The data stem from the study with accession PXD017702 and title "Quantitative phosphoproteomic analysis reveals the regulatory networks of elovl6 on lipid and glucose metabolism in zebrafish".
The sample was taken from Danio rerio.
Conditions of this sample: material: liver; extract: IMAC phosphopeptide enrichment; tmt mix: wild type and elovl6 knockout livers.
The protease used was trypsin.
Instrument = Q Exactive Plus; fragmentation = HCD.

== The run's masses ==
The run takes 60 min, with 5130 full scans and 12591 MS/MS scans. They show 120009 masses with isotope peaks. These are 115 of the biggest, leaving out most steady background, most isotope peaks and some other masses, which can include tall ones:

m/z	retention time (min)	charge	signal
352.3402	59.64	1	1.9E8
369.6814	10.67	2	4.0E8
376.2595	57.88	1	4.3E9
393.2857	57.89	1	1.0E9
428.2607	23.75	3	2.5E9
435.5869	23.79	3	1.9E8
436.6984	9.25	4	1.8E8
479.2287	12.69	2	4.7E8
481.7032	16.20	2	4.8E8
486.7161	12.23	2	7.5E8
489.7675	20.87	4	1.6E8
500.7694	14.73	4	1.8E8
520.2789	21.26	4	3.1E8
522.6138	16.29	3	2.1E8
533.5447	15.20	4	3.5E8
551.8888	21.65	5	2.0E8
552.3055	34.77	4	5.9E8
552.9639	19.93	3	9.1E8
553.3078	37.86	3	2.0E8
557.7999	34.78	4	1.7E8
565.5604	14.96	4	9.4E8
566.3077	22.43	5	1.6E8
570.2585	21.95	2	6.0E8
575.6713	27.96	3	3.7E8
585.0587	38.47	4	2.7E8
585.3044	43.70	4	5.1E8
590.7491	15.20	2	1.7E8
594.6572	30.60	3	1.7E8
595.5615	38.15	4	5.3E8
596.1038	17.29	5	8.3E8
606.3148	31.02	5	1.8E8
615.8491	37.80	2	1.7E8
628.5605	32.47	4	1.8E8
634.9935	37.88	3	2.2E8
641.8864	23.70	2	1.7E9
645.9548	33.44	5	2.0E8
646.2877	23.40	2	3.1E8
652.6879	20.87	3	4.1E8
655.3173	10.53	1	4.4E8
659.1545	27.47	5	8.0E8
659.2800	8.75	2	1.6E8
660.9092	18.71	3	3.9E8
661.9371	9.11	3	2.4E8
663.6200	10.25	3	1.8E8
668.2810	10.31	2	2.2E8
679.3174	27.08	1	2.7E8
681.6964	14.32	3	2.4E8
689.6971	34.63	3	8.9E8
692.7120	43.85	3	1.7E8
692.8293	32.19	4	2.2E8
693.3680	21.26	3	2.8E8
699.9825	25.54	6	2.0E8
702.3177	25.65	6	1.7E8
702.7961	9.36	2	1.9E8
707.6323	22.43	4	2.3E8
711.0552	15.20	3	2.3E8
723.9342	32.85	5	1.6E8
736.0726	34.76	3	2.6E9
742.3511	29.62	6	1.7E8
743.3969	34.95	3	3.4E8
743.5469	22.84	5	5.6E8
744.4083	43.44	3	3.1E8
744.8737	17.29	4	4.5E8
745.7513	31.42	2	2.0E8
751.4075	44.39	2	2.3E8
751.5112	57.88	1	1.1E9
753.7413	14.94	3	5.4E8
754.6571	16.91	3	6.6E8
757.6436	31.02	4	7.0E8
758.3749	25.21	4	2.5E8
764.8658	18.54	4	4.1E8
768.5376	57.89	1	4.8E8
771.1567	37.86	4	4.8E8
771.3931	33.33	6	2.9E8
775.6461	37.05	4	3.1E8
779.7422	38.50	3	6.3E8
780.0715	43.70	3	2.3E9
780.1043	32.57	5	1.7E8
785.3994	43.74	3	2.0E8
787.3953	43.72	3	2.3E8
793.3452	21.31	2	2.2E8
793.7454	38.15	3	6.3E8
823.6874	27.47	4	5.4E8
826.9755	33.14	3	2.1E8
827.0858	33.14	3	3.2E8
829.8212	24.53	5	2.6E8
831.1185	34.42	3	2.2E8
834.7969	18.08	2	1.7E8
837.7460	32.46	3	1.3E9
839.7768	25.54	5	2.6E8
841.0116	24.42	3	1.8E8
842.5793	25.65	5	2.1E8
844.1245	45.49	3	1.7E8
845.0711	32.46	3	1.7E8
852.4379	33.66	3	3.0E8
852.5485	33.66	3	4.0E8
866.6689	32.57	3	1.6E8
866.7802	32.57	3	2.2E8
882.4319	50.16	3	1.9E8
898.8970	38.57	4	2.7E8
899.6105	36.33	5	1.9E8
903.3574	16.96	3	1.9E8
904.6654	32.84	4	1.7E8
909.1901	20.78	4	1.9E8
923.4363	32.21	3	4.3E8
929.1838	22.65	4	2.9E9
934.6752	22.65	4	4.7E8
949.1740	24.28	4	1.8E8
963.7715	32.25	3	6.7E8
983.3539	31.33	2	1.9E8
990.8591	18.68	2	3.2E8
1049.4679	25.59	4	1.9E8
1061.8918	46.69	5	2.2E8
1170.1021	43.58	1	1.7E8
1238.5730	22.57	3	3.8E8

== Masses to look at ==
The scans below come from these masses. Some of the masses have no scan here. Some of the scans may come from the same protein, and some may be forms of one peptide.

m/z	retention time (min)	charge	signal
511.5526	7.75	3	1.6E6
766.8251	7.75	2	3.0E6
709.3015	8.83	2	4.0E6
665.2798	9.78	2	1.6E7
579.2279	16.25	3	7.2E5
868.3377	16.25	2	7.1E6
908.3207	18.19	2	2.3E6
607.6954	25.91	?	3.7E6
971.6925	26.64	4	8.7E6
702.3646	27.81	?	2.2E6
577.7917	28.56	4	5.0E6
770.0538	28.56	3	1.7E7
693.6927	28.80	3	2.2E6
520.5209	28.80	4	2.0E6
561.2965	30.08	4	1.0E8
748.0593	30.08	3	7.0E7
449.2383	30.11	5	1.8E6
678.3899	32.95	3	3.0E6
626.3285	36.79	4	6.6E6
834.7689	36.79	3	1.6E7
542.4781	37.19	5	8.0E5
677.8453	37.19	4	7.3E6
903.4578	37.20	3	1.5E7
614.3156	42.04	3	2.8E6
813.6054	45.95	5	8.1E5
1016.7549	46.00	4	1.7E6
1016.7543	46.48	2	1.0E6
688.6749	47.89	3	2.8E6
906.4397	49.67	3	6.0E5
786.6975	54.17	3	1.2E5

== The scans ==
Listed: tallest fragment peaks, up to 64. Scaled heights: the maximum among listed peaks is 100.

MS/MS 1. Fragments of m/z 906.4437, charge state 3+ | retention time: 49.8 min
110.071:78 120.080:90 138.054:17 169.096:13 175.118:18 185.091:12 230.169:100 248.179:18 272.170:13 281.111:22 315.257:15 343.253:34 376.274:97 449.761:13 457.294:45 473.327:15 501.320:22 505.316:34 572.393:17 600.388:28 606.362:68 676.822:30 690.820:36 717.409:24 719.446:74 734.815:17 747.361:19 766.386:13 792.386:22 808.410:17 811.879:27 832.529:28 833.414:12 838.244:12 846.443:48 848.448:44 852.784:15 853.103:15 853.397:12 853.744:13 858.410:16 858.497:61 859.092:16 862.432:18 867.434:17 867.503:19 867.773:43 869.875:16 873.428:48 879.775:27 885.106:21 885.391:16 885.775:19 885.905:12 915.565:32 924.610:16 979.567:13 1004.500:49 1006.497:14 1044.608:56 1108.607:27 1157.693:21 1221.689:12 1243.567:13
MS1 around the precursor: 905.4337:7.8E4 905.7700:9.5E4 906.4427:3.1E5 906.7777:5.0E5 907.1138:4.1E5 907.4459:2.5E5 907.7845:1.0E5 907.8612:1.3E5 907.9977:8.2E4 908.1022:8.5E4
Top hit: [+229.1629]-INPYMSS[+79.9663]PC[+57.0215]HIEM[+15.9949]ILTEK[+229.1629]
Match probability: 0.85
Other candidates: [+229.1629]-INPYMS[+79.9663]SPC[+57.0215]HIEM[+15.9949]ILTEK[+229.1629] [0.15]
These differ only in where the modification sits.
Protein: Large ribosomal subunit protein uL22 (rpl17, Q7T1K0)
Fragment annotation (first sequence): 110.071 -> imm(H) | 230.169 -> cleaved tag | 315.257 -> a1 | 343.253 -> b1 | 376.274 -> y1 | 457.294 -> b2 | 505.316 -> y2 | 606.362 -> y3 | 717.409 -> b4 | 719.446 -> y4 | 832.529 -> y5 | 848.448 -> b5 | 869.875 -> b12^2 | 885.106 -> precursor-CH4SO^3 | 915.565 -> y6-CH4SO | 979.567 -> y6 | 1004.500 -> b7-H3PO4 | 1044.608 -> y7-CH4SO | 1108.607 -> y7 | 1157.693 -> y8-CH4SO | 1221.689 -> y8

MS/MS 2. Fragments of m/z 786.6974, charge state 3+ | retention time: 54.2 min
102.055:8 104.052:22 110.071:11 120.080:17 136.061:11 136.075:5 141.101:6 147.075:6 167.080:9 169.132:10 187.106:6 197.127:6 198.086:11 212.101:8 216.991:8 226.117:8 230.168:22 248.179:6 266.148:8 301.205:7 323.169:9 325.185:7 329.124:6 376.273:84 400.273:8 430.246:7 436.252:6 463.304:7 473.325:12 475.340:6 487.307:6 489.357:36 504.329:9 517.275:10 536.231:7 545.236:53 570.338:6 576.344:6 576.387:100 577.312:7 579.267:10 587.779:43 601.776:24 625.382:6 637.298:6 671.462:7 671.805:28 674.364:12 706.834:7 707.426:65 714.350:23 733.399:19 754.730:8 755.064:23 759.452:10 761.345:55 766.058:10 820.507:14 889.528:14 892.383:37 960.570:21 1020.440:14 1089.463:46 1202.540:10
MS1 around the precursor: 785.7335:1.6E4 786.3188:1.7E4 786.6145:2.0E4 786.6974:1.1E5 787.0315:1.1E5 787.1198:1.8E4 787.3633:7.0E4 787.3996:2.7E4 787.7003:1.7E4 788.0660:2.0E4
Top hit: [+229.1629]-ATDEDMQS[+79.9663]LAS[+79.9663]LMSLK[+229.1629]
Match probability: 0.99
Protein: Uncharacterized protein ehbp1l1a isoform X1 (ehbp1l1a, A0AC58G3E4)
Fragment annotation: 102.055 -> imm(E) | 104.052 -> imm(M) | 230.168 -> cleaved tag | 301.205 -> b1 | 376.273 -> y1 | 489.357 -> y2 | 517.275 -> b3 | 576.387 -> y3 | 577.312 -> y8-H2O^2 | 707.426 -> y4 | 761.345 -> b5 | 820.507 -> y5 | 889.528 -> y6-H3PO4 | 892.383 -> b6 | 960.570 -> y7-H3PO4 | 1020.440 -> b7 | 1089.463 -> b8-H3PO4 | 1202.540 -> b9-H3PO4

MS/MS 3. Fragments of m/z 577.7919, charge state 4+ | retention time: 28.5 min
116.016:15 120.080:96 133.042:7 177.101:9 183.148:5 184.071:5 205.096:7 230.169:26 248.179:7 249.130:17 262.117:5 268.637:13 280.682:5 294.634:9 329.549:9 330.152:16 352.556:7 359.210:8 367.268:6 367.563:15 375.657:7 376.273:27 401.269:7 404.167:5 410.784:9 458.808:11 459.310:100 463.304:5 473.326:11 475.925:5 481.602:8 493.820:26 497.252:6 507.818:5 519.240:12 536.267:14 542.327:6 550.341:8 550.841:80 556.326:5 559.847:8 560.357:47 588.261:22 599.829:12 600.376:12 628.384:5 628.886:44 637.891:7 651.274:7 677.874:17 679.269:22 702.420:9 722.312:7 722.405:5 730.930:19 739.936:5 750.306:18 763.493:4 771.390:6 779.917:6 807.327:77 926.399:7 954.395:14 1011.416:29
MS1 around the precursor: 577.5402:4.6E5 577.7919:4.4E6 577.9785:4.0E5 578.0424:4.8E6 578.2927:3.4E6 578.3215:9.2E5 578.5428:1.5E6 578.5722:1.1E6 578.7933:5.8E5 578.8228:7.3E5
Top hit: [+229.1629]-EC[+57.0215]C[+57.0215]AGFGVNS[+79.9663]PSK[+229.1629]K[+229.1629]
Match probability: 0.99
Protein: HEAT repeat-containing 3 (heatr3, Q6P3I0)
Fragment annotation: 120.080 -> imm(F) | 133.042 -> imm(C(cam)) | 177.101 -> internal GF-CO | 205.096 -> internal GF | 230.169 -> cleaved tag | 262.117 -> internal GFG | 359.210 -> b1 | 367.268 -> y2^2 | 376.273 -> y1 | 410.784 -> y3^2 | 459.310 -> y4^2 | 493.820 -> y5-H3PO4^2 | 519.240 -> b2 | 550.841 -> y6-H3PO4^2 | 599.829 -> y6^2 | 600.376 -> y7-H3PO4^2 | 628.886 -> y8-H3PO4^2 | 651.274 -> a3 | 677.874 -> y8^2 | 679.269 -> b3 | 702.420 -> y9-H3PO4^2 | 722.312 -> a4 | 730.930 -> y10-H3PO4^2 | 750.306 -> b4 | 779.917 -> y10^2 | 807.327 -> b5 | 926.399 -> a6 | 954.395 -> b6 | 1011.416 -> b7

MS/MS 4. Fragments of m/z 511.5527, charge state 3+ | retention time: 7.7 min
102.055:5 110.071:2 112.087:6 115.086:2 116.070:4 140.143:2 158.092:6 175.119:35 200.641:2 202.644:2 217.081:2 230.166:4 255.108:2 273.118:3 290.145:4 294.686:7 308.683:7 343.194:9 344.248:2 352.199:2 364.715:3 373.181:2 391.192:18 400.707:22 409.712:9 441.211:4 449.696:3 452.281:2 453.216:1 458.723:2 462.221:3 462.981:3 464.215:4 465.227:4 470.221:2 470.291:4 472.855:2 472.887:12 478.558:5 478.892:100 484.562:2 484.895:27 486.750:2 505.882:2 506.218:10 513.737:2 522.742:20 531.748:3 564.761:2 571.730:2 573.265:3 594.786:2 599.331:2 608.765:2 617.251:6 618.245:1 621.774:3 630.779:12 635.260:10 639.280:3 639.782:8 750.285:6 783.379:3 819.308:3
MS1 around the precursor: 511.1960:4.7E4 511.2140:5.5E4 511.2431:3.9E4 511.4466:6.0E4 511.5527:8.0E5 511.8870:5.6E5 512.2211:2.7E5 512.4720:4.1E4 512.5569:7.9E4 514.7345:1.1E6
Top hit: [+229.1629]-RTES[+79.9663]DEDTDR
Match probability: 0.99
Protein: Surfeit locus protein 2 (surf2, Q6DC16)
Fragment annotation: 102.055 -> imm(E) | 112.087 -> imm(R-NH3) | 158.092 -> y1-NH3 | 175.119 -> y1 | 217.081 -> internal DT | 273.118 -> y2-NH3 | 290.145 -> y2 | 308.683 -> b3^2 | 343.194 -> b4-H3PO4^2 | 373.181 -> y3-H2O | 391.192 -> y3 | 400.707 -> b5-H3PO4^2 | 449.696 -> b5^2 | 465.227 -> b6-H3PO4^2 | 470.291 -> b2-NH3 | 478.892 -> precursor-H3PO4^3 | 506.218 -> y4 | 522.742 -> b7-H3PO4^2 | 571.730 -> b7^2 | 573.265 -> b8-H3PO4^2 | 599.331 -> b3-NH3 | 617.251 -> y5-H2O | 630.779 -> b9-H3PO4^2 | 635.260 -> y5 | 750.285 -> y6 | 819.308 -> y7-H3PO4

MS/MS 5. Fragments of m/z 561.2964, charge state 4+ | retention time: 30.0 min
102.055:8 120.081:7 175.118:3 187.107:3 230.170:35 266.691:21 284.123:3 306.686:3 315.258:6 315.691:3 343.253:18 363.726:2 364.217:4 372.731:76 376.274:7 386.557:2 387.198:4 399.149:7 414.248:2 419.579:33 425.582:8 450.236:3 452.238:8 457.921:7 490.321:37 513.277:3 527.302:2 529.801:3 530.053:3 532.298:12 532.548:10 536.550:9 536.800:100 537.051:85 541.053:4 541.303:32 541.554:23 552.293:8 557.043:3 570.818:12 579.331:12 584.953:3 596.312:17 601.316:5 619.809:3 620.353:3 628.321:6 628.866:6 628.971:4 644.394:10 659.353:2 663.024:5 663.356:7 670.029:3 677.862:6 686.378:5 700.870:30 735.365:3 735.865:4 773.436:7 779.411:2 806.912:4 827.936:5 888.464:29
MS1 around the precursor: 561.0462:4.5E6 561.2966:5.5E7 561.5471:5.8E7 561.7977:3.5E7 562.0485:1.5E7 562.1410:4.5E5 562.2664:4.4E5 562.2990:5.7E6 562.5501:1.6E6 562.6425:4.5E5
Top hit: [+229.1629]-IFPGEDVSSRT[+79.9663]PDRK[+229.1629]
Match probability: 0.98
Protein: SWI/SNF complex subunit SMARCC1 isoform X1 (smarcc1a, F1Q9K1)
Fragment annotation: 102.055 -> imm(E) | 120.081 -> imm(F) | 187.107 -> internal VS | 230.170 -> cleaved tag | 266.691 -> y2^2 | 284.123 -> internal PGE | 315.258 -> a1 | 315.691 -> y3-NH3^2 | 343.253 -> b1 | 363.726 -> y4-H2O^2 | 364.217 -> y4-NH3^2 | 372.731 -> y4^2 | 376.274 -> y1 | 399.149 -> internal PGED | 414.248 -> y5-H3PO4^2 | 452.238 -> y9^3 | 490.321 -> b2 | 536.800 -> precursor-H3PO4^4 | 537.051 -> precursor-H3PO4^4 iso1 | 557.043 -> precursor-NH3^4 | 579.331 -> y8-H3PO4^2 | 584.953 -> y13^3 | 619.809 -> y8-NH3^2 | 628.321 -> y8^2 | 628.866 -> y9-H3PO4^2 | 644.394 -> b4 | 659.353 -> b10^2 | 686.378 -> y10-H3PO4^2 | 700.870 -> b11-H3PO4^2 | 735.365 -> y10^2 | 735.865 -> y10^2 iso1 | 773.436 -> b5 | 779.411 -> y12-H3PO4^2 | 806.912 -> b13-H3PO4^2 | 827.936 -> y13-H3PO4^2 | 888.464 -> b6

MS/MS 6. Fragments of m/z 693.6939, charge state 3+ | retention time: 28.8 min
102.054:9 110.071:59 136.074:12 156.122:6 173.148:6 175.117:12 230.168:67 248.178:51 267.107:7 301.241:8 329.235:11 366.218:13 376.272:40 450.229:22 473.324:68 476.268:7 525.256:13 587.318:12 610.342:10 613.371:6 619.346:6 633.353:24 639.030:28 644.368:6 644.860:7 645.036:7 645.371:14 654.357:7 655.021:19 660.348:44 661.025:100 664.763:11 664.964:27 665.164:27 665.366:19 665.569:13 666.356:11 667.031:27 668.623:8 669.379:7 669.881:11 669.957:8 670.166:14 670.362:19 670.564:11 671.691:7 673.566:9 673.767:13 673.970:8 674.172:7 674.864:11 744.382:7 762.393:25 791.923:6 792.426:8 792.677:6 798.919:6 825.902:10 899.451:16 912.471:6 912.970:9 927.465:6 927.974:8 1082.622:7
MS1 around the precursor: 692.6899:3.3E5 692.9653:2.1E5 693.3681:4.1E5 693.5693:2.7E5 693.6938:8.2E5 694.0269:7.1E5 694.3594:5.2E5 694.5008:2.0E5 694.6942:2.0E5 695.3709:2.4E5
Top hit: [+229.1629]-RWS[+79.9663]VQTIHEC[+57.0215]PK[+229.1629]
Match probability: 0.65
Other candidates: [+229.1629]-RWSVQT[+79.9663]IHEC[+57.0215]PK[+229.1629] [0.25]
These differ only in where the modification sits.
Protein: GATOR2 complex protein WDR59 isoform X1 (wdr59, A0A286YB35)
Fragment annotation (first sequence): 102.054 -> imm(E) | 110.071 -> imm(H) | 230.168 -> cleaved tag | 376.272 -> y1 | 450.229 -> y5^2 | 473.324 -> y2 | 525.256 -> b6-H2O^2 | 610.342 -> b8-H3PO4^2 | 633.353 -> y3 | 661.025 -> precursor-H3PO4^3 | 674.864 -> b9-H3PO4^2 | 744.382 -> y4-H2O | 762.393 -> y4 | 899.451 -> y5 | 1082.622 -> b7-H3PO4

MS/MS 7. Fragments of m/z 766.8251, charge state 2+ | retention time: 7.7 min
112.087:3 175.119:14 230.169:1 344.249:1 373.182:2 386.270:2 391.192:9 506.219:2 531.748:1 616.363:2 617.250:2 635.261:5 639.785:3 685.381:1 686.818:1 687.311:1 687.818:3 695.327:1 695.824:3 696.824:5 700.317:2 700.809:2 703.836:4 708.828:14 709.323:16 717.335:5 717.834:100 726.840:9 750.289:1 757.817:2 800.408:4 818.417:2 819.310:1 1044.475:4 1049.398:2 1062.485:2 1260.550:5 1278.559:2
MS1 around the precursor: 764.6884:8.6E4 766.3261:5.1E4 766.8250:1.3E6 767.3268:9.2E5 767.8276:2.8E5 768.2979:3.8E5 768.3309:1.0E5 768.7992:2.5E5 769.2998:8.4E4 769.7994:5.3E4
Same neutral mass as scan 4, in a different charge state and at about the same time. The peaks in common include that scan's y1, y3, y4, y5 and y6.
Top hit: [+229.1629]-RTES[+79.9663]DEDTDR
Match probability: 0.98
Protein: Surfeit locus protein 2 (surf2, Q6DC16)
Fragment annotation: 112.087 -> imm(R-NH3) | 175.119 -> y1 | 230.169 -> cleaved tag | 373.182 -> y3-H2O | 386.270 -> b1 | 391.192 -> y3 | 506.219 -> y4 | 616.363 -> b3 | 617.250 -> y5-H2O | 635.261 -> y5 | 685.381 -> b4-H3PO4 | 717.834 -> precursor-H3PO4^2 | 750.289 -> y6 | 757.817 -> precursor-H2O^2 | 800.408 -> b5-H3PO4 | 819.310 -> y7-H3PO4 | 1044.475 -> b7-H3PO4 | 1049.398 -> y9-H3PO4 | 1260.550 -> b9-H3PO4

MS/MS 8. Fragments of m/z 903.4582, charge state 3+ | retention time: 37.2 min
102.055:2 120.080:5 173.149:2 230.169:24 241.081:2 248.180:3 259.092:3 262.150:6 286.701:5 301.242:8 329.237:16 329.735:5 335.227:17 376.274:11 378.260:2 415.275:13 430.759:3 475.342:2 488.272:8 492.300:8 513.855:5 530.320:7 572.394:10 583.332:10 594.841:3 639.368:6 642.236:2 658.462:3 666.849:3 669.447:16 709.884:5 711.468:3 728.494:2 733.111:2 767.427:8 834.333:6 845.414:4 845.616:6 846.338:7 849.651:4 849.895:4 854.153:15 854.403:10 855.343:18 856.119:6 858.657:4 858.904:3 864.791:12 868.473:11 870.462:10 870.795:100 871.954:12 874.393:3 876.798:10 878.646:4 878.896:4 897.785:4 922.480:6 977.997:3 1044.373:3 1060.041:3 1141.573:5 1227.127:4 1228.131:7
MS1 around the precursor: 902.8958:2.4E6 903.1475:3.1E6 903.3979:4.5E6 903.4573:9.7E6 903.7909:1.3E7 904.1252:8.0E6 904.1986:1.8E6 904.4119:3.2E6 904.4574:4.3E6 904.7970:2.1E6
Top hit: [+229.1629]-VYFQTPTGS[+79.9663]TEETETPVRK[+229.1629]
Match probability: 0.60
Other candidates: [+229.1629]-VYFQTPT[+79.9663]GSTEETETPVRK[+229.1629] [0.30]; [+229.1629]-VYFQTPTGST[+79.9663]EETETPVRK[+229.1629] [0.05]
These differ only in where the modification sits.
Protein: Protein phosphatase 1, regulatory (Inhibitor) subunit 14Bb isoform X1 (ppp1r14bb, A0AC58FXC0)
Fragment annotation (first sequence): 102.055 -> imm(E) | 120.080 -> imm(F) | 230.169 -> cleaved tag | 241.081 -> internal EE-H2O | 259.092 -> internal EE | 301.242 -> a1 | 329.237 -> b1 | 376.274 -> y1 | 415.275 -> y5^2 | 492.300 -> b2 | 530.320 -> y7^2 | 594.841 -> y8^2 | 639.368 -> b3 | 709.884 -> y10^2 | 711.468 -> y4-NH3 | 728.494 -> y4 | 767.427 -> b4 | 868.473 -> b5 | 870.795 -> precursor-H3PO4^3 | 871.954 -> y14-H3PO4^2 | 897.785 -> precursor-NH3^3 | 922.480 -> y15-H3PO4^2 | 1060.041 -> y17-H3PO4^2 | 1141.573 -> y18-H3PO4^2

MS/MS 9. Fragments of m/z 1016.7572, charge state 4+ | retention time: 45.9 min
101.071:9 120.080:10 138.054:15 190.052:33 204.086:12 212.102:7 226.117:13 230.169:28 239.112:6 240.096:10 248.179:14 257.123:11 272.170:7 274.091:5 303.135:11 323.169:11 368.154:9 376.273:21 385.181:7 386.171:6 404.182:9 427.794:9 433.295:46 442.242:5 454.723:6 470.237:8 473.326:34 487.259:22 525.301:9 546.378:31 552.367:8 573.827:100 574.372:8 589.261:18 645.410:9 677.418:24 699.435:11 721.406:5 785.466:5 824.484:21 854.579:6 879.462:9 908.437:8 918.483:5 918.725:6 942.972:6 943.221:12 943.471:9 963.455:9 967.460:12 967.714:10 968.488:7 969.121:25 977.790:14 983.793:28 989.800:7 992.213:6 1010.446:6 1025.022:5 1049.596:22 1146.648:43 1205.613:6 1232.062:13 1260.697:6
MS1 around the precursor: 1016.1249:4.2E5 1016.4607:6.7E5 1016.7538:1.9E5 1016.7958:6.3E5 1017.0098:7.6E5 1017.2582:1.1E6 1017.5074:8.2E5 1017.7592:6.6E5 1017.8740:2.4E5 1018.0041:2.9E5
Top hit: [+42.0106]-M[+15.9949]LTNANS[+79.9663]PPK[+229.1629]FPNQQQQQQQQNPPQFMLGK[+229.1629]
Match probability: 0.90
Protein: non-specific serine/threonine protein kinase (mapkapk2a, Q7T2F2)
Fragment annotation: 101.071 -> imm(Q) | 120.080 -> imm(F) | 190.052 -> b1 | 212.102 -> internal PN | 226.117 -> internal PQ | 230.169 -> cleaved tag | 257.123 -> internal QQ | 303.135 -> b2 | 323.169 -> internal PPQ | 376.273 -> y1 | 385.181 -> internal QQQ | 386.171 -> b3-H2O | 404.182 -> b3 | 433.295 -> y2 | 470.237 -> internal PPQF | 525.301 -> y7^2 | 546.378 -> y3 | 552.367 -> internal PPK[+229.1629] | 573.827 -> y8^2 | 589.261 -> b5 | 677.418 -> y4 | 699.435 -> internal PPK[+229.1629]F | 824.484 -> y5 | 1049.596 -> y7 | 1146.648 -> y8 | 1260.697 -> y9

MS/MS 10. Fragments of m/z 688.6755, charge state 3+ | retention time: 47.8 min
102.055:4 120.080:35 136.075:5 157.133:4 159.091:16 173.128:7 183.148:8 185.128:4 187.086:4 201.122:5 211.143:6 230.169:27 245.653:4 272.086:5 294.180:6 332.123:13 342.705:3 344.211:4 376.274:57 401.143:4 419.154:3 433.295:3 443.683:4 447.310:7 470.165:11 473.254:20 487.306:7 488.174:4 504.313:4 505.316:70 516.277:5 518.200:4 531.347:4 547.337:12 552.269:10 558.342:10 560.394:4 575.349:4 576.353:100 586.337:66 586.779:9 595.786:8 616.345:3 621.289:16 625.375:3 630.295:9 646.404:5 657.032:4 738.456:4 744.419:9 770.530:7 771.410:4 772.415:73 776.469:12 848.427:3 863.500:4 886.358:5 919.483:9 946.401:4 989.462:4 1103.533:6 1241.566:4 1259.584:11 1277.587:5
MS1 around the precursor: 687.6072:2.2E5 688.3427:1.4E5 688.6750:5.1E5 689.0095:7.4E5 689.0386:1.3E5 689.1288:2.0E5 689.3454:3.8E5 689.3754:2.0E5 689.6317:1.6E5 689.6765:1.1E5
Top hit: [+229.1629]-NELWFS[+79.9663]DSSLAEK[+229.1629]
Match probability: 0.99
Protein: Signal-induced proliferation-associated 1-like 2 (sipa1l2, A0A2R8QKB1)
Fragment annotation: 102.055 -> imm(E) | 120.080 -> imm(F) | 157.133 -> internal LA-CO | 159.091 -> imm(W) | 173.128 -> internal SL-CO | 185.128 -> internal LA | 201.122 -> internal SL | 230.169 -> cleaved tag | 344.211 -> b1 | 376.274 -> y1 | 473.254 -> b2 | 487.306 -> y2-H2O | 505.316 -> y2 | 558.342 -> a3 | 576.353 -> y3 | 586.337 -> b3 | 744.419 -> a4 | 772.415 -> b4 | 776.469 -> y5 | 863.500 -> y6 | 919.483 -> b5 | 1103.533 -> b7-H3PO4 | 1277.587 -> b9-H3PO4

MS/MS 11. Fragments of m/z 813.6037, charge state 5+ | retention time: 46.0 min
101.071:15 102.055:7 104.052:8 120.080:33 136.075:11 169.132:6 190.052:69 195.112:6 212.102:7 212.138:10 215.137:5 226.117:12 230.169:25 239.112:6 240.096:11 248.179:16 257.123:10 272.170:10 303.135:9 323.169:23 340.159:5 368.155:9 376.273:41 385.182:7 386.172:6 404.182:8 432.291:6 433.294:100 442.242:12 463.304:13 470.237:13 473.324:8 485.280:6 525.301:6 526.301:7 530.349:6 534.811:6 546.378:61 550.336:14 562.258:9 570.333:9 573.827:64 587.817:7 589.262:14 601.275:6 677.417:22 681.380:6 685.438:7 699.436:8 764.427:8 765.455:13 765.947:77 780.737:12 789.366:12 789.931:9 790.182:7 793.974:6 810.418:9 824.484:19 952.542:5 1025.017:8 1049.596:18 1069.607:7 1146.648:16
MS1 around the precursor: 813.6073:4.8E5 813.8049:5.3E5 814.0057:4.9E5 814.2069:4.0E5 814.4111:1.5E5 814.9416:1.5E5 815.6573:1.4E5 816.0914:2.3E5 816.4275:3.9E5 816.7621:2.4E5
Same neutral mass as scan 9, in a different charge state and at about the same time. Shared peaks include that scan's y2, y3, y4, y5, y7, y7^2, y8 and y8^2.
Top hit: [+42.0106]-M[+15.9949]LTNANS[+79.9663]PPK[+229.1629]FPNQQQQQQQQNPPQFMLGK[+229.1629]
Match probability: 0.90
Protein: non-specific serine/threonine protein kinase (mapkapk2a, Q7T2F2)
Fragment annotation: 101.071 -> imm(Q) | 104.052 -> imm(M) | 120.080 -> imm(F) | 190.052 -> b1 | 195.112 -> internal PP | 212.102 -> internal PN | 215.137 -> internal LT | 226.117 -> internal PQ | 230.169 -> cleaved tag | 257.123 -> internal QQ | 303.135 -> b2 | 323.169 -> internal PPQ | 340.159 -> internal PNQ | 376.273 -> y1 | 385.182 -> internal QQQ | 386.172 -> b3-H2O | 404.182 -> b3 | 433.294 -> y2 | 470.237 -> internal PPQF | 525.301 -> y7^2 | 546.378 -> y3 | 573.827 -> y8^2 | 589.262 -> b5 | 601.275 -> internal PPQFM | 677.417 -> y4 | 699.436 -> internal PPK[+229.1629]F | 824.484 -> y5 | 952.542 -> y6 | 1049.596 -> y7 | 1146.648 -> y8

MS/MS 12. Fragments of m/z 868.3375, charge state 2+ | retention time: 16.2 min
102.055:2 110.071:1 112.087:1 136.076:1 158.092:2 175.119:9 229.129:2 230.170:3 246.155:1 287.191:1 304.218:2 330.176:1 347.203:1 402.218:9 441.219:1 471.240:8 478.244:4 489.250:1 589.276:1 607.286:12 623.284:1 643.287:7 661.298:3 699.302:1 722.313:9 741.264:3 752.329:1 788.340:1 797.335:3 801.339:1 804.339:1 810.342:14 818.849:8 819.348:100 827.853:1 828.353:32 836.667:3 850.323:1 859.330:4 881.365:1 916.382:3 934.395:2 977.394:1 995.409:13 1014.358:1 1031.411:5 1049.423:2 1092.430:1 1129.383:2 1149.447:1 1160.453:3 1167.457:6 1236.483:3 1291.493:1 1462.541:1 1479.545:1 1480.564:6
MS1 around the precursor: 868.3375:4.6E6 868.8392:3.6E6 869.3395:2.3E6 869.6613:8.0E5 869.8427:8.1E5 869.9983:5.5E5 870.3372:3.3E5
Top hit: [+229.1629]-GDS[+79.9663]GDGTDDEMTAR
Match probability: 0.99
Protein: Phosphoinositide phospholipase C (plce1, A0A8M9PWG9)
Fragment annotation: 102.055 -> imm(E) | 112.087 -> imm(R-NH3) | 158.092 -> y1-NH3 | 175.119 -> y1 | 229.129 -> y2-NH3 | 230.170 -> cleaved tag | 246.155 -> y2 | 287.191 -> b1 | 330.176 -> y3-NH3 | 347.203 -> y3 | 402.218 -> b2 | 471.240 -> b3-H3PO4 | 478.244 -> y4 | 589.276 -> y5-H2O | 607.286 -> y5 | 643.287 -> b5-H3PO4 | 722.313 -> y6 | 741.264 -> b5 | 819.348 -> precursor-H3PO4^2 | 859.330 -> precursor-H2O^2 | 916.382 -> b8-H3PO4 | 977.394 -> y9-H2O | 995.409 -> y9 | 1014.358 -> b8 | 1031.411 -> b9-H3PO4 | 1092.430 -> y10-H2O | 1129.383 -> b9 | 1149.447 -> y11-H2O | 1160.453 -> b10-H3PO4 | 1167.457 -> y11 | 1236.483 -> y12-H3PO4 | 1291.493 -> b11-H3PO4

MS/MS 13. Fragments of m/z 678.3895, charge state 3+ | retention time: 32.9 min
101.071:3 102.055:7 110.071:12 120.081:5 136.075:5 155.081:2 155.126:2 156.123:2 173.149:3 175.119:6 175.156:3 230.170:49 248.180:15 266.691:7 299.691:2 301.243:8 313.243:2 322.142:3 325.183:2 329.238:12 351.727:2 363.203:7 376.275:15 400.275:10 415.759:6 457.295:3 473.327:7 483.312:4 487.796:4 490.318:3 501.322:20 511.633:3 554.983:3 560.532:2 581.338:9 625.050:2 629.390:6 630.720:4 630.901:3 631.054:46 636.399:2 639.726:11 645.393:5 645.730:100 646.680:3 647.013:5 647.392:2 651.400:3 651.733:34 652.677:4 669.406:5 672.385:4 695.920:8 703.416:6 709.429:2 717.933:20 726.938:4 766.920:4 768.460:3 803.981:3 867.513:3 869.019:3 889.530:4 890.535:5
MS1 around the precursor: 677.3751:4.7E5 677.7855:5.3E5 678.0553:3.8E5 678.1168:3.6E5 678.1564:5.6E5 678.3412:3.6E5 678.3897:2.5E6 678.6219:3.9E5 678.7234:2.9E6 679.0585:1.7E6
Top hit: [+229.1629]-VATPPPTVLQTS[+79.9663]RK[+229.1629]
Match probability: 0.55
Other candidates: [+229.1629]-VATPPPTVLQT[+79.9663]SRK[+229.1629] [0.35]
These differ only in where the modification sits.
Protein: Si:ch211-191a24.3 (tns3.2, A0AB13A8N8)
Fragment annotation (first sequence): 101.071 -> imm(Q) | 230.170 -> cleaved tag | 266.691 -> y2^2 | 301.243 -> a1 | 329.238 -> b1 | 351.727 -> y4-H3PO4^2 | 376.275 -> y1 | 400.275 -> b2 | 415.759 -> y5-H3PO4^2 | 473.327 -> a3 | 483.312 -> b3-H2O | 501.322 -> b3 | 645.730 -> precursor-H3PO4^3 | 669.406 -> y10-H3PO4^2 | 672.385 -> precursor-H2O^3 | 717.933 -> y11-H3PO4^2 | 766.920 -> y11^2 | 768.460 -> y12-H3PO4^2 | 803.981 -> y13-H3PO4^2

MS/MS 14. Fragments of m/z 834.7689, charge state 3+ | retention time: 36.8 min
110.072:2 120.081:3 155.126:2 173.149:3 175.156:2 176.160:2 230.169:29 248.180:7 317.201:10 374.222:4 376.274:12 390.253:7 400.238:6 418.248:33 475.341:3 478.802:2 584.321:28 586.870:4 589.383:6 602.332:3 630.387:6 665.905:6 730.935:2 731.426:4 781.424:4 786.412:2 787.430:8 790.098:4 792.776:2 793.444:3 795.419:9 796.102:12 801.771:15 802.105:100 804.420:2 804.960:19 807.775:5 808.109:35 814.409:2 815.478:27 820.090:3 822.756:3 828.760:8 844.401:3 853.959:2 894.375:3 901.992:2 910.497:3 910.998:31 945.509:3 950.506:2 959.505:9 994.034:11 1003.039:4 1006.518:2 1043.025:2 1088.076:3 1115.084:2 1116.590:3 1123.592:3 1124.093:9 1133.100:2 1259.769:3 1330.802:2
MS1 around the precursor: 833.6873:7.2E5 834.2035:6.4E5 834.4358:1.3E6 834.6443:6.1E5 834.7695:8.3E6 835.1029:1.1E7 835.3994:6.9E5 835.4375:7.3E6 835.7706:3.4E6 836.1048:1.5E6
Top hit: [+229.1629]-STPS[+79.9663]PDFMASK[+229.1629]PENVK[+229.1629]
Match probability: 0.99
Protein: Si:ch211-191a24.3 (tns3.2, A0AB13A8N8)
Fragment annotation: 120.081 -> imm(F) | 230.169 -> cleaved tag | 317.201 -> b1 | 376.274 -> y1 | 390.253 -> a2 | 400.238 -> b2-H2O | 418.248 -> b2 | 475.341 -> y2 | 584.321 -> b4-H3PO4 | 586.870 -> y6^2 | 589.383 -> y3 | 630.387 -> y7^2 | 665.905 -> y8^2 | 731.426 -> y9^2 | 795.419 -> b11-H3PO4^2 | 802.105 -> precursor-H3PO4^3 | 804.960 -> y10^2 | 815.478 -> y5 | 828.760 -> precursor-H2O^3 | 844.401 -> b11^2 | 853.959 -> y11-NH3^2 | 894.375 -> b6 | 901.992 -> y12-H2O^2 | 910.998 -> y12^2 | 945.509 -> y13-H3PO4^2 | 994.034 -> y14-H3PO4^2 | 1043.025 -> y14^2 | 1259.769 -> y7 | 1330.802 -> y8

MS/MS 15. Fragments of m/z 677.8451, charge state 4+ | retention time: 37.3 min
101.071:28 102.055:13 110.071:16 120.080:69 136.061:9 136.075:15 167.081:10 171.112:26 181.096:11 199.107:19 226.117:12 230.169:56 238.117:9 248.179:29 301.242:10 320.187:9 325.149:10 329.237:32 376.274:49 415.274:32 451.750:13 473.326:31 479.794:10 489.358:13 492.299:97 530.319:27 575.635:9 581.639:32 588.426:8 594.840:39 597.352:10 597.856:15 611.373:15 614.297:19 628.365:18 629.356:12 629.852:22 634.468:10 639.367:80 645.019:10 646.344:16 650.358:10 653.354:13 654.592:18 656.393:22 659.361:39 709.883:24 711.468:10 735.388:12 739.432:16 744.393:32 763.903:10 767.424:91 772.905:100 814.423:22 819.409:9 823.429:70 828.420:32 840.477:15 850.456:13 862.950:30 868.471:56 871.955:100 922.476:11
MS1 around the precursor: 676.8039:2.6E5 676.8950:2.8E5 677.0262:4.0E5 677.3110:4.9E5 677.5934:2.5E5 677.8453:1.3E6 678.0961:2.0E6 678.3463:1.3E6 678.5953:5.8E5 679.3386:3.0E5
Top hit: [+229.1629]-VYFQTPTGS[+79.9663]TEETETPVRK[+229.1629]
Match probability: 0.95
Protein: Protein phosphatase 1, regulatory (Inhibitor) subunit 14Bb isoform X1 (ppp1r14bb, A0AC58FXC0)
Fragment annotation: 101.071 -> imm(Q) | 102.055 -> imm(E) | 120.080 -> imm(F) | 136.075 -> imm(Y) | 171.112 -> internal TP-CO | 181.096 -> internal TP-H2O | 199.107 -> internal TP | 230.169 -> cleaved tag | 301.242 -> a1 | 329.237 -> b1 | 376.274 -> y1 | 415.274 -> y5^2 | 479.794 -> y6^2 | 492.299 -> b2 | 530.319 -> y7^2 | 594.840 -> y8^2 | 611.373 -> a3 | 614.297 -> y14^3 | 639.367 -> b3 | 650.358 -> y9-H2O^2 | 653.354 -> precursor-H3PO4^4 | 659.361 -> y9^2 | 709.883 -> y10^2 | 711.468 -> y4-NH3 | 739.432 -> a4 | 744.393 -> y11-H3PO4^2 | 767.424 -> b4 | 772.905 -> y12-H3PO4^2 | 823.429 -> y13-H3PO4^2 | 840.477 -> a5 | 850.456 -> b5-H2O | 868.471 -> b5 | 871.955 -> y14-H3PO4^2 | 922.476 -> y15-H3PO4^2

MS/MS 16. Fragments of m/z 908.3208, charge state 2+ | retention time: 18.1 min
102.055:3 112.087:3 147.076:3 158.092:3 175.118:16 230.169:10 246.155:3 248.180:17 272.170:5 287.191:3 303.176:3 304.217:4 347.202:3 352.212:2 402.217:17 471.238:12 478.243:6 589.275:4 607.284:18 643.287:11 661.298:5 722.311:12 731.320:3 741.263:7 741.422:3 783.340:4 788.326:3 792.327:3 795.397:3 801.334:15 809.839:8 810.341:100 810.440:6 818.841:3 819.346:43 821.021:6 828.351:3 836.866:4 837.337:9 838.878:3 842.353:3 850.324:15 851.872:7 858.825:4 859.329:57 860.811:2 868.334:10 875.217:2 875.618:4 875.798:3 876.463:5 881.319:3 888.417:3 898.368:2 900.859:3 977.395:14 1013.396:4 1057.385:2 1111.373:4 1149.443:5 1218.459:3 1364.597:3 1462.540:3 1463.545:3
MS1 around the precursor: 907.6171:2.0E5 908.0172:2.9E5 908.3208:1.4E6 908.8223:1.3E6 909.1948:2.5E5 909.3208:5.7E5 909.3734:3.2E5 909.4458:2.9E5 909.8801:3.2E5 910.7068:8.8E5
Against scan 12, the neutral mass is about 79.97 Da heavier. Recurring here: that scan's b2, b5, y1, y2, y3, y4, y5 and y6.
Top hit: [+229.1629]-GDS[+79.9663]GDGT[+79.9663]DDEMTAR
Match probability: 0.99
Protein: Phosphoinositide phospholipase C (plce1, A0A8M9PWG9)
Fragment annotation: 102.055 -> imm(E) | 112.087 -> imm(R-NH3) | 158.092 -> y1-NH3 | 175.118 -> y1 | 230.169 -> cleaved tag | 246.155 -> y2 | 287.191 -> b1 | 347.202 -> y3 | 402.217 -> b2 | 471.238 -> b3-H3PO4 | 478.243 -> y4 | 589.275 -> y5-H2O | 607.284 -> y5 | 643.287 -> b5-H3PO4 | 722.311 -> y6 | 741.263 -> b5 | 837.337 -> y7 | 859.329 -> precursor-H3PO4^2 | 881.319 -> b7-H3PO4 | 977.395 -> y9-H3PO4 | 1111.373 -> b9-H3PO4 | 1149.443 -> y11-H3PO4

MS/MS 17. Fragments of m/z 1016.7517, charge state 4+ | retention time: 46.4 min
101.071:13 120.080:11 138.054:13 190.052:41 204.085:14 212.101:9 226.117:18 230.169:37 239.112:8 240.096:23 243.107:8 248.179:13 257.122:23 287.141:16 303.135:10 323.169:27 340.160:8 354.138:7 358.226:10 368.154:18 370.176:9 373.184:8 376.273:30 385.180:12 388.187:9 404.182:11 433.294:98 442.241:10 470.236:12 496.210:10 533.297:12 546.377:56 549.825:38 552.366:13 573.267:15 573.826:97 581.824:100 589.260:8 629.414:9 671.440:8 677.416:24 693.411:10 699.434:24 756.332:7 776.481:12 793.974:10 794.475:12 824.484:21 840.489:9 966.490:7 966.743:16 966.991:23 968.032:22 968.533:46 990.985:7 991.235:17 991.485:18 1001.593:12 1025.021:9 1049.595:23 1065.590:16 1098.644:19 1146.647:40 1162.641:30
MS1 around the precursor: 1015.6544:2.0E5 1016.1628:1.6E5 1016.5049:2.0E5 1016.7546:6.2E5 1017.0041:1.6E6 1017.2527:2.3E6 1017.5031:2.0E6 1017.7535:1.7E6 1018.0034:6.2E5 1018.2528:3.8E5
The same neutral mass as scan 11, in a different charge state and at about the same time. A modification may sit on another residue here, which would move the fragments between the two sites. Recurring here: scan 11's y1, y2 and y3.
Top hit: [+42.0106]-MLTNANS[+79.9663]PPK[+229.1629]FPNQQQQQQQQNPPQFM[+15.9949]LGK[+229.1629]
Match probability: 0.85
Other candidates: anything else [0.15]
Protein: non-specific serine/threonine protein kinase (mapkapk2a, Q7T2F2)
Fragment annotation: 101.071 -> imm(Q) | 120.080 -> imm(F) | 230.169 -> cleaved tag | 287.141 -> b2 | 323.169 -> internal PPQ | 340.160 -> internal PNQ | 370.176 -> b3-H2O | 373.184 -> internal PQF | 376.273 -> y1 | 385.180 -> internal QQQ | 388.187 -> b3 | 433.294 -> y2 | 470.236 -> internal PPQF | 533.297 -> y7^2 | 546.377 -> y3 | 549.825 -> y8-CH4SO^2 | 552.366 -> internal PPK[+229.1629] | 573.267 -> b5 | 581.824 -> y8^2 | 629.414 -> y4-CH4SO | 693.411 -> y4 | 699.434 -> internal PPK[+229.1629]F | 756.332 -> b7-H3PO4 | 776.481 -> y5-CH4SO | 968.533 -> y6 | 1001.593 -> y7-CH4SO | 1065.590 -> y7 | 1098.644 -> y8-CH4SO | 1162.641 -> y8

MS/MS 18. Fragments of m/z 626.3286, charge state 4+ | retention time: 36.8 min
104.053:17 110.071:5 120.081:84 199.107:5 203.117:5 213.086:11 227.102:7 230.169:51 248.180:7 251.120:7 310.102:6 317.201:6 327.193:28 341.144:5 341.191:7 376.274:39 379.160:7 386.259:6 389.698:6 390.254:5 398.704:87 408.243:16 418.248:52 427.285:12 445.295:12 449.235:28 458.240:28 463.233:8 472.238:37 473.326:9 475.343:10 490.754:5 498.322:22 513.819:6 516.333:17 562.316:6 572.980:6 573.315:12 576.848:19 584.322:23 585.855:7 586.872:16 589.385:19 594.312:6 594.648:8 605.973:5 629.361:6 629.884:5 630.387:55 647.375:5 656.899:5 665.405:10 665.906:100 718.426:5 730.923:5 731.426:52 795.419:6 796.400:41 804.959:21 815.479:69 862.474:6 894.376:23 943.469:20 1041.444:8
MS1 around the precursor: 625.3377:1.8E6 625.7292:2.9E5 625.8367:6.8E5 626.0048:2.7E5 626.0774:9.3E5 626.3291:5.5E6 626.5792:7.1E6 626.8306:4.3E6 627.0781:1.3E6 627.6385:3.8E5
Same neutral mass as scan 14, in a different charge state and at about the same time. Shared peaks include scan 14's y2, y3, y5, y6^2, y7^2, y8^2, y9^2 and y10^2.
Top hit: [+229.1629]-STPS[+79.9663]PDFMASK[+229.1629]PENVK[+229.1629]
Match probability: 0.98
Protein: Si:ch211-191a24.3 (tns3.2, A0AB13A8N8)
Fragment annotation: 104.053 -> imm(M) | 120.081 -> imm(F) | 199.107 -> internal TP | 213.086 -> internal PD | 227.102 -> internal PE | 230.169 -> cleaved tag | 317.201 -> b1 | 341.144 -> internal PEN | 376.274 -> y1 | 390.254 -> a2 | 408.243 -> y5^2 | 418.248 -> b2 | 427.285 -> internal SK[+229.1629]-H2O | 445.295 -> internal SK[+229.1629] | 475.343 -> y2 | 498.322 -> internal ASK[+229.1629]-H2O | 516.333 -> internal ASK[+229.1629] | 584.322 -> b4-H3PO4 | 586.872 -> y6^2 | 589.385 -> y3 | 630.387 -> y7^2 | 647.375 -> internal MASK[+229.1629] | 656.899 -> y8-H2O^2 | 665.906 -> y8^2 | 718.426 -> y4 | 731.426 -> y9^2 | 795.419 -> b11-H3PO4^2 | 796.400 -> b6-H3PO4 | 804.959 -> y10^2 | 815.479 -> y5 | 862.474 -> y11^2 | 894.376 -> b6 | 943.469 -> b7-H3PO4 | 1041.444 -> b7

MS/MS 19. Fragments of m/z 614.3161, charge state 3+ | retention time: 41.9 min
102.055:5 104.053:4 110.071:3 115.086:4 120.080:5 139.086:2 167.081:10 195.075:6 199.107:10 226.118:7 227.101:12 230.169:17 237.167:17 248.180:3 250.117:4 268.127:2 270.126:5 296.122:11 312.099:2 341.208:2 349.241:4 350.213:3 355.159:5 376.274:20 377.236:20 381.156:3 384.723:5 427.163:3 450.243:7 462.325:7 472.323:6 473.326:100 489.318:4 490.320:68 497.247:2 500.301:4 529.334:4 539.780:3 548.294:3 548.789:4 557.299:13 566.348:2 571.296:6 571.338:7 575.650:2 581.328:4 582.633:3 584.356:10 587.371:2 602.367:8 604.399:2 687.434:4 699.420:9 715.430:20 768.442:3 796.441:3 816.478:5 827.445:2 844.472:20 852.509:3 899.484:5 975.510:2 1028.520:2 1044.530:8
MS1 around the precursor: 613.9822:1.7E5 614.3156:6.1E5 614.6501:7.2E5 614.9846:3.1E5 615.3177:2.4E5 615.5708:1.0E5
Top hit: [+229.1629]-FIPQEMS[+79.9663]PEPK[+229.1629]
Match probability: 0.99
Protein: PHD finger protein 14 (phf14, A0A286Y9D1)
Fragment annotation: 102.055 -> imm(E) | 104.053 -> imm(M) | 120.080 -> imm(F) | 199.107 -> internal PE-CO | 226.118 -> internal PQ | 227.101 -> internal PE | 230.169 -> cleaved tag | 237.167 -> y2^2 | 341.208 -> y4-H2O^2 | 349.241 -> a1 | 350.213 -> y4^2 | 355.159 -> internal PQE | 376.274 -> y1 | 377.236 -> b1 | 384.723 -> y5-H3PO4^2 | 450.243 -> y6-H3PO4^2 | 462.325 -> a2 | 473.326 -> y2 | 490.320 -> b2 | 584.356 -> y3-H2O | 587.371 -> b3 | 602.367 -> y3 | 687.434 -> a4 | 699.420 -> y4 | 715.430 -> b4 | 768.442 -> y5-H3PO4 | 816.478 -> a5 | 827.445 -> b5-NH3 | 844.472 -> b5 | 899.484 -> y6-H3PO4 | 975.510 -> b6 | 1028.520 -> y7-H3PO4 | 1044.530 -> b7-H3PO4

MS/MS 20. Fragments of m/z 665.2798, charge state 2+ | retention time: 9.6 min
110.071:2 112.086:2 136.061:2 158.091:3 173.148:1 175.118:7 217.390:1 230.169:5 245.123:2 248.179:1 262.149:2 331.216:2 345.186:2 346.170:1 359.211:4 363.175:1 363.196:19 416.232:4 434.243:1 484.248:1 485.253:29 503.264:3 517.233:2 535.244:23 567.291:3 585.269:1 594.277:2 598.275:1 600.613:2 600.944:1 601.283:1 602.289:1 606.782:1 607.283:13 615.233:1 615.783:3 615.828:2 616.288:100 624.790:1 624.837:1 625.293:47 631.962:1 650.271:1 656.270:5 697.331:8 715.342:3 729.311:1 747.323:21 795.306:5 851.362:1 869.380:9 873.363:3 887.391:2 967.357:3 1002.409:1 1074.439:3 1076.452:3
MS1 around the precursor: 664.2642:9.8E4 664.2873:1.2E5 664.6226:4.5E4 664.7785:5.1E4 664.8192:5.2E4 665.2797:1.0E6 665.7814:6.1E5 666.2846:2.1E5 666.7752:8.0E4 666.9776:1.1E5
Top hit: [+229.1629]-EGS[+79.9663]PDGDTSR
Match probability: 0.99
Protein: Bridge-like lipid transfer protein family member 3B isoform X1 (bltp3b, A0A8M3B8Z1)
Fragment annotation: 112.086 -> imm(R-NH3) | 158.091 -> y1-NH3 | 175.118 -> y1 | 230.169 -> cleaved tag | 245.123 -> y2-NH3 | 262.149 -> y2 | 331.216 -> a1 | 345.186 -> y3-H2O | 346.170 -> y3-NH3 | 359.211 -> b1 | 363.196 -> y3 | 416.232 -> b2 | 485.253 -> b3-H3PO4 | 517.233 -> y5-H2O | 535.244 -> y5 | 616.288 -> precursor-H3PO4^2 | 650.271 -> y6 | 656.270 -> precursor-H2O^2 | 697.331 -> b5-H3PO4 | 729.311 -> y7-H2O | 747.323 -> y7 | 795.306 -> b5 | 869.380 -> b7-H3PO4 | 873.363 -> y9-H3PO4 | 967.357 -> b7

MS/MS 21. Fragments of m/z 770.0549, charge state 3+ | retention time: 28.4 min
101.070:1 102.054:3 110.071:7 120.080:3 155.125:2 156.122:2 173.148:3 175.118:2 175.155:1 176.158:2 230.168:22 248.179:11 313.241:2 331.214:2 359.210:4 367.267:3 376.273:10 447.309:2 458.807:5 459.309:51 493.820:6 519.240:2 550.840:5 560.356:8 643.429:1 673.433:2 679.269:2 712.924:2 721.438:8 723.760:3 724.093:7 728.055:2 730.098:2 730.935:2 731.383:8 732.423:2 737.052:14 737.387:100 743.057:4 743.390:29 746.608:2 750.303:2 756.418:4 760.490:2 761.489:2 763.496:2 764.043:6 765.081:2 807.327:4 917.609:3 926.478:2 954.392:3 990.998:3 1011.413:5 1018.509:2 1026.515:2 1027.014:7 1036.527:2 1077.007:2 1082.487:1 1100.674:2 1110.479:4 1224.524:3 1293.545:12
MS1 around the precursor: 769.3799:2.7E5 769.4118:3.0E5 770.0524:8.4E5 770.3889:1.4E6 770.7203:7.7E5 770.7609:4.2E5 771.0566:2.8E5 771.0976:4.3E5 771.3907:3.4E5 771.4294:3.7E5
The same neutral mass as scan 3, at another charge and at about the same time. The peaks in common include scan 3's b3, b4, b5, b6, b7, y1, y2^2 and y4^2.
Top hit: [+229.1629]-EC[+57.0215]C[+57.0215]AGFGVNS[+79.9663]PSK[+229.1629]K[+229.1629]
Match probability: 0.99
Protein: HEAT repeat-containing 3 (heatr3, Q6P3I0)
Fragment annotation: 102.054 -> imm(E) | 120.080 -> imm(F) | 230.168 -> cleaved tag | 331.214 -> a1 | 359.210 -> b1 | 367.267 -> y2^2 | 376.273 -> y1 | 459.309 -> y4^2 | 493.820 -> y5-H3PO4^2 | 519.240 -> b2 | 550.840 -> y6-H3PO4^2 | 679.269 -> b3 | 730.935 -> y10-H3PO4^2 | 737.387 -> precursor-H3PO4^3 | 750.303 -> b4 | 764.043 -> precursor-H2O^3 | 807.327 -> b5 | 917.609 -> y4 | 926.478 -> y13-H3PO4^2 | 954.392 -> b6 | 1011.413 -> b7 | 1082.487 -> a8 | 1100.674 -> y6-H3PO4 | 1110.479 -> b8 | 1224.524 -> b9 | 1293.545 -> b10-H3PO4

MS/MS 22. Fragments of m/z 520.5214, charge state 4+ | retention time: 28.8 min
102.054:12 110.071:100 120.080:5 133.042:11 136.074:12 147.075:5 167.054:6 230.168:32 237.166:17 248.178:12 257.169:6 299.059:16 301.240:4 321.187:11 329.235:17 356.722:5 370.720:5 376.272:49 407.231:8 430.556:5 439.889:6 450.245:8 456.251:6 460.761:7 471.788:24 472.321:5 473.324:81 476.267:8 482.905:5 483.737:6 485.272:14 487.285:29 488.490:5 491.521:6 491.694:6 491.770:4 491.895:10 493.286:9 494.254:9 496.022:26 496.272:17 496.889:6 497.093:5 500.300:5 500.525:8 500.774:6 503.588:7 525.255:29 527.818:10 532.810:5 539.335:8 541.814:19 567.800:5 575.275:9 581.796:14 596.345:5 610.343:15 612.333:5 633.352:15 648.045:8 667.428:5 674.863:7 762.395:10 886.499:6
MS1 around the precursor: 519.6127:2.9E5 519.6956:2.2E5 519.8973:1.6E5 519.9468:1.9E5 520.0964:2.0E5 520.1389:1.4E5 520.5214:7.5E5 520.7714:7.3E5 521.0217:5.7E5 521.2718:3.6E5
Top hit: [+229.1629]-RWS[+79.9663]VQTIHEC[+57.0215]PK[+229.1629]
Match probability: 0.98
Protein: GATOR2 complex protein WDR59 isoform X1 (wdr59, A0A286YB35)
Fragment annotation: 102.054 -> imm(E) | 110.071 -> imm(H) | 133.042 -> imm(C(cam)) | 230.168 -> cleaved tag | 237.166 -> y2^2 | 321.187 -> b3-H3PO4^2 | 370.720 -> b4-H3PO4^2 | 376.272 -> y1 | 439.889 -> b8^3 | 473.324 -> y2 | 482.905 -> b9^3 | 483.737 -> b5^2 | 485.272 -> b6-H3PO4^2 | 496.022 -> precursor-H3PO4^4 | 496.272 -> precursor-H3PO4^4 iso1 | 525.255 -> b6-H2O^2 | 541.814 -> b7-H3PO4^2 | 581.796 -> b7-H2O^2 | 610.343 -> b8-H3PO4^2 | 633.352 -> y3 | 674.863 -> b9-H3PO4^2 | 762.395 -> y4

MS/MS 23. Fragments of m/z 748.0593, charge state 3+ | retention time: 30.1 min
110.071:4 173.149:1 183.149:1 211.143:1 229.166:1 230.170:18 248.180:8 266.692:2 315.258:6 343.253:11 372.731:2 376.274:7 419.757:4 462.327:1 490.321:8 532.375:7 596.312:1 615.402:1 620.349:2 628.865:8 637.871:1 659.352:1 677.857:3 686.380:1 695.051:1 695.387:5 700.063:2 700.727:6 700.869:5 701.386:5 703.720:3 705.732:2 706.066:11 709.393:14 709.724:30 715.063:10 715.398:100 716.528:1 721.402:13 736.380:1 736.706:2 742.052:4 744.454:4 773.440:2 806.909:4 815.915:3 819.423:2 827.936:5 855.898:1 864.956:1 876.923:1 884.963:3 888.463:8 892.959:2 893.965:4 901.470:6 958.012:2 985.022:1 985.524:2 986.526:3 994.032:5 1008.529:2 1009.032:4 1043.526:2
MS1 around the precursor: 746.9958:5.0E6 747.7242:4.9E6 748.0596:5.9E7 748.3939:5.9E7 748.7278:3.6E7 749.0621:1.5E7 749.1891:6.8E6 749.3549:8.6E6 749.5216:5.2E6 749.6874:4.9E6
The same neutral mass as scan 5, at another charge and at about the same time. The peaks in common include scan 5's b1, b2, b5, b6, b10^2, y1, y2^2 and y4^2.
Top hit: [+229.1629]-IFPGEDVSSRT[+79.9663]PDRK[+229.1629]
Match probability: 0.90
Other candidates: [+229.1629]-IFPGEDVSS[+79.9663]RTPDRK[+229.1629] [0.05]; [+229.1629]-IFPGEDVS[+79.9663]SRTPDRK[+229.1629] [0.05]
These differ only in where the modification sits.
Protein: SWI/SNF complex subunit SMARCC1 isoform X1 (smarcc1a, F1Q9K1)
Fragment annotation (first sequence): 230.170 -> cleaved tag | 266.692 -> y2^2 | 315.258 -> a1 | 343.253 -> b1 | 372.731 -> y4^2 | 376.274 -> y1 | 462.327 -> a2 | 490.321 -> b2 | 532.375 -> y2 | 628.865 -> y9-H3PO4^2 | 659.352 -> b10^2 | 677.857 -> y9^2 | 686.380 -> y10-H3PO4^2 | 700.869 -> b11-H3PO4^2 | 715.398 -> precursor-H3PO4^3 | 742.052 -> precursor-H2O^3 | 744.454 -> y4 | 773.440 -> b5 | 806.909 -> b13-H3PO4^2 | 827.936 -> y13-H3PO4^2 | 855.898 -> b13^2 | 876.923 -> y13^2 | 884.963 -> b14-H3PO4^2 | 888.463 -> b6 | 901.470 -> y14-H3PO4^2

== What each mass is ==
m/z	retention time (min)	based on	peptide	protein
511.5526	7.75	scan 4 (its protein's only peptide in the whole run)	[+229.1629]-RTES[+79.9663]DEDTDR	surf2 (rests on one peptide)
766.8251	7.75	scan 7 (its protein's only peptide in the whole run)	[+229.1629]-RTES[+79.9663]DEDTDR	surf2 (rests on one peptide)
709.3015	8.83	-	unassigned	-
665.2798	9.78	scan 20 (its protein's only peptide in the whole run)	[+229.1629]-EGS[+79.9663]PDGDTSR	bltp3b (rests on one peptide)
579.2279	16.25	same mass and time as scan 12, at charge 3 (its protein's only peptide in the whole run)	[+229.1629]-GDS[+79.9663]GDGTDDEMTAR	plce1 (rests on one peptide)
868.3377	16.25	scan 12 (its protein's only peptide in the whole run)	[+229.1629]-GDS[+79.9663]GDGTDDEMTAR	plce1 (rests on one peptide)
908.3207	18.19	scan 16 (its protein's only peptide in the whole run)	[+229.1629]-GDS[+79.9663]GDGT[+79.9663]DDEMTAR	plce1 (rests on one peptide)
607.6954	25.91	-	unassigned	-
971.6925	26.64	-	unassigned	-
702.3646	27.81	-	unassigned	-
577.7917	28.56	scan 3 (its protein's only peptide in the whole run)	[+229.1629]-EC[+57.0215]C[+57.0215]AGFGVNS[+79.9663]PSK[+229.1629]K[+229.1629]	heatr3 (rests on one peptide)
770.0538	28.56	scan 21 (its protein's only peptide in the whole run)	[+229.1629]-EC[+57.0215]C[+57.0215]AGFGVNS[+79.9663]PSK[+229.1629]K[+229.1629]	heatr3 (rests on one peptide)
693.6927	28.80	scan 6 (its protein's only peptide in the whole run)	[+229.1629]-RWS[+79.9663]VQTIHEC[+57.0215]PK[+229.1629] (site uncertain)	wdr59 (rests on one peptide)
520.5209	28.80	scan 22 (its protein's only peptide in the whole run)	[+229.1629]-RWS[+79.9663]VQTIHEC[+57.0215]PK[+229.1629]	wdr59 (rests on one peptide)
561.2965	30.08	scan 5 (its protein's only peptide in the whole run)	[+229.1629]-IFPGEDVSSRT[+79.9663]PDRK[+229.1629]	smarcc1a (rests on one peptide)
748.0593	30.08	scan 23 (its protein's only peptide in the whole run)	[+229.1629]-IFPGEDVSSRT[+79.9663]PDRK[+229.1629] (site uncertain)	smarcc1a (rests on one peptide)
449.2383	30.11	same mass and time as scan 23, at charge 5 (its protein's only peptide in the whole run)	[+229.1629]-IFPGEDVSSRT[+79.9663]PDRK[+229.1629] (site uncertain)	smarcc1a (rests on one peptide)
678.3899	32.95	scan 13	[+229.1629]-VATPPPTVLQTS[+79.9663]RK[+229.1629] (site uncertain)	tns3.2
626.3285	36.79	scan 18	[+229.1629]-STPS[+79.9663]PDFMASK[+229.1629]PENVK[+229.1629]	tns3.2
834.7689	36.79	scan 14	[+229.1629]-STPS[+79.9663]PDFMASK[+229.1629]PENVK[+229.1629]	tns3.2
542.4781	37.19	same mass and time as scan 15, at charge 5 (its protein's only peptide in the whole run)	[+229.1629]-VYFQTPTGS[+79.9663]TEETETPVRK[+229.1629]	ppp1r14bb (rests on one peptide)
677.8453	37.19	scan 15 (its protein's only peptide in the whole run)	[+229.1629]-VYFQTPTGS[+79.9663]TEETETPVRK[+229.1629]	ppp1r14bb (rests on one peptide)
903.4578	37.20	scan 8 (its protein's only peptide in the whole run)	[+229.1629]-VYFQTPTGS[+79.9663]TEETETPVRK[+229.1629] (site uncertain)	ppp1r14bb (rests on one peptide)
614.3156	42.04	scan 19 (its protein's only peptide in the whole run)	[+229.1629]-FIPQEMS[+79.9663]PEPK[+229.1629]	phf14 (rests on one peptide)
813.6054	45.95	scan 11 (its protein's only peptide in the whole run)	[+42.0106]-M[+15.9949]LTNANS[+79.9663]PPK[+229.1629]FPNQQQQQQQQNPPQFMLGK[+229.1629]	mapkapk2a (rests on one peptide)
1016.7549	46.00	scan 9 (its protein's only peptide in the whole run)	[+42.0106]-M[+15.9949]LTNANS[+79.9663]PPK[+229.1629]FPNQQQQQQQQNPPQFMLGK[+229.1629]	mapkapk2a (rests on one peptide)
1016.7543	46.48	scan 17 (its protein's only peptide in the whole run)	[+42.0106]-MLTNANS[+79.9663]PPK[+229.1629]FPNQQQQQQQQNPPQFM[+15.9949]LGK[+229.1629]	mapkapk2a (rests on one peptide)
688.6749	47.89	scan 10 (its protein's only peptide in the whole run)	[+229.1629]-NELWFS[+79.9663]DSSLAEK[+229.1629]	sipa1l2 (rests on one peptide)
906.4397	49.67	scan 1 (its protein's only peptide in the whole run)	[+229.1629]-INPYMSS[+79.9663]PC[+57.0215]HIEM[+15.9949]ILTEK[+229.1629] (site uncertain)	rpl17 (rests on one peptide)
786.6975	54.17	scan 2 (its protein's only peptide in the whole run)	[+229.1629]-ATDEDMQS[+79.9663]LAS[+79.9663]LMSLK[+229.1629]	ehbp1l1a (rests on one peptide)

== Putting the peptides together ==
- Scans 13, 14 and 18: 2 peptides of Si:ch211-191a24.3 (tns3.2, A0AB13A8N8). These scans cover residues 884-899 and 948-961 of its 1182 residues.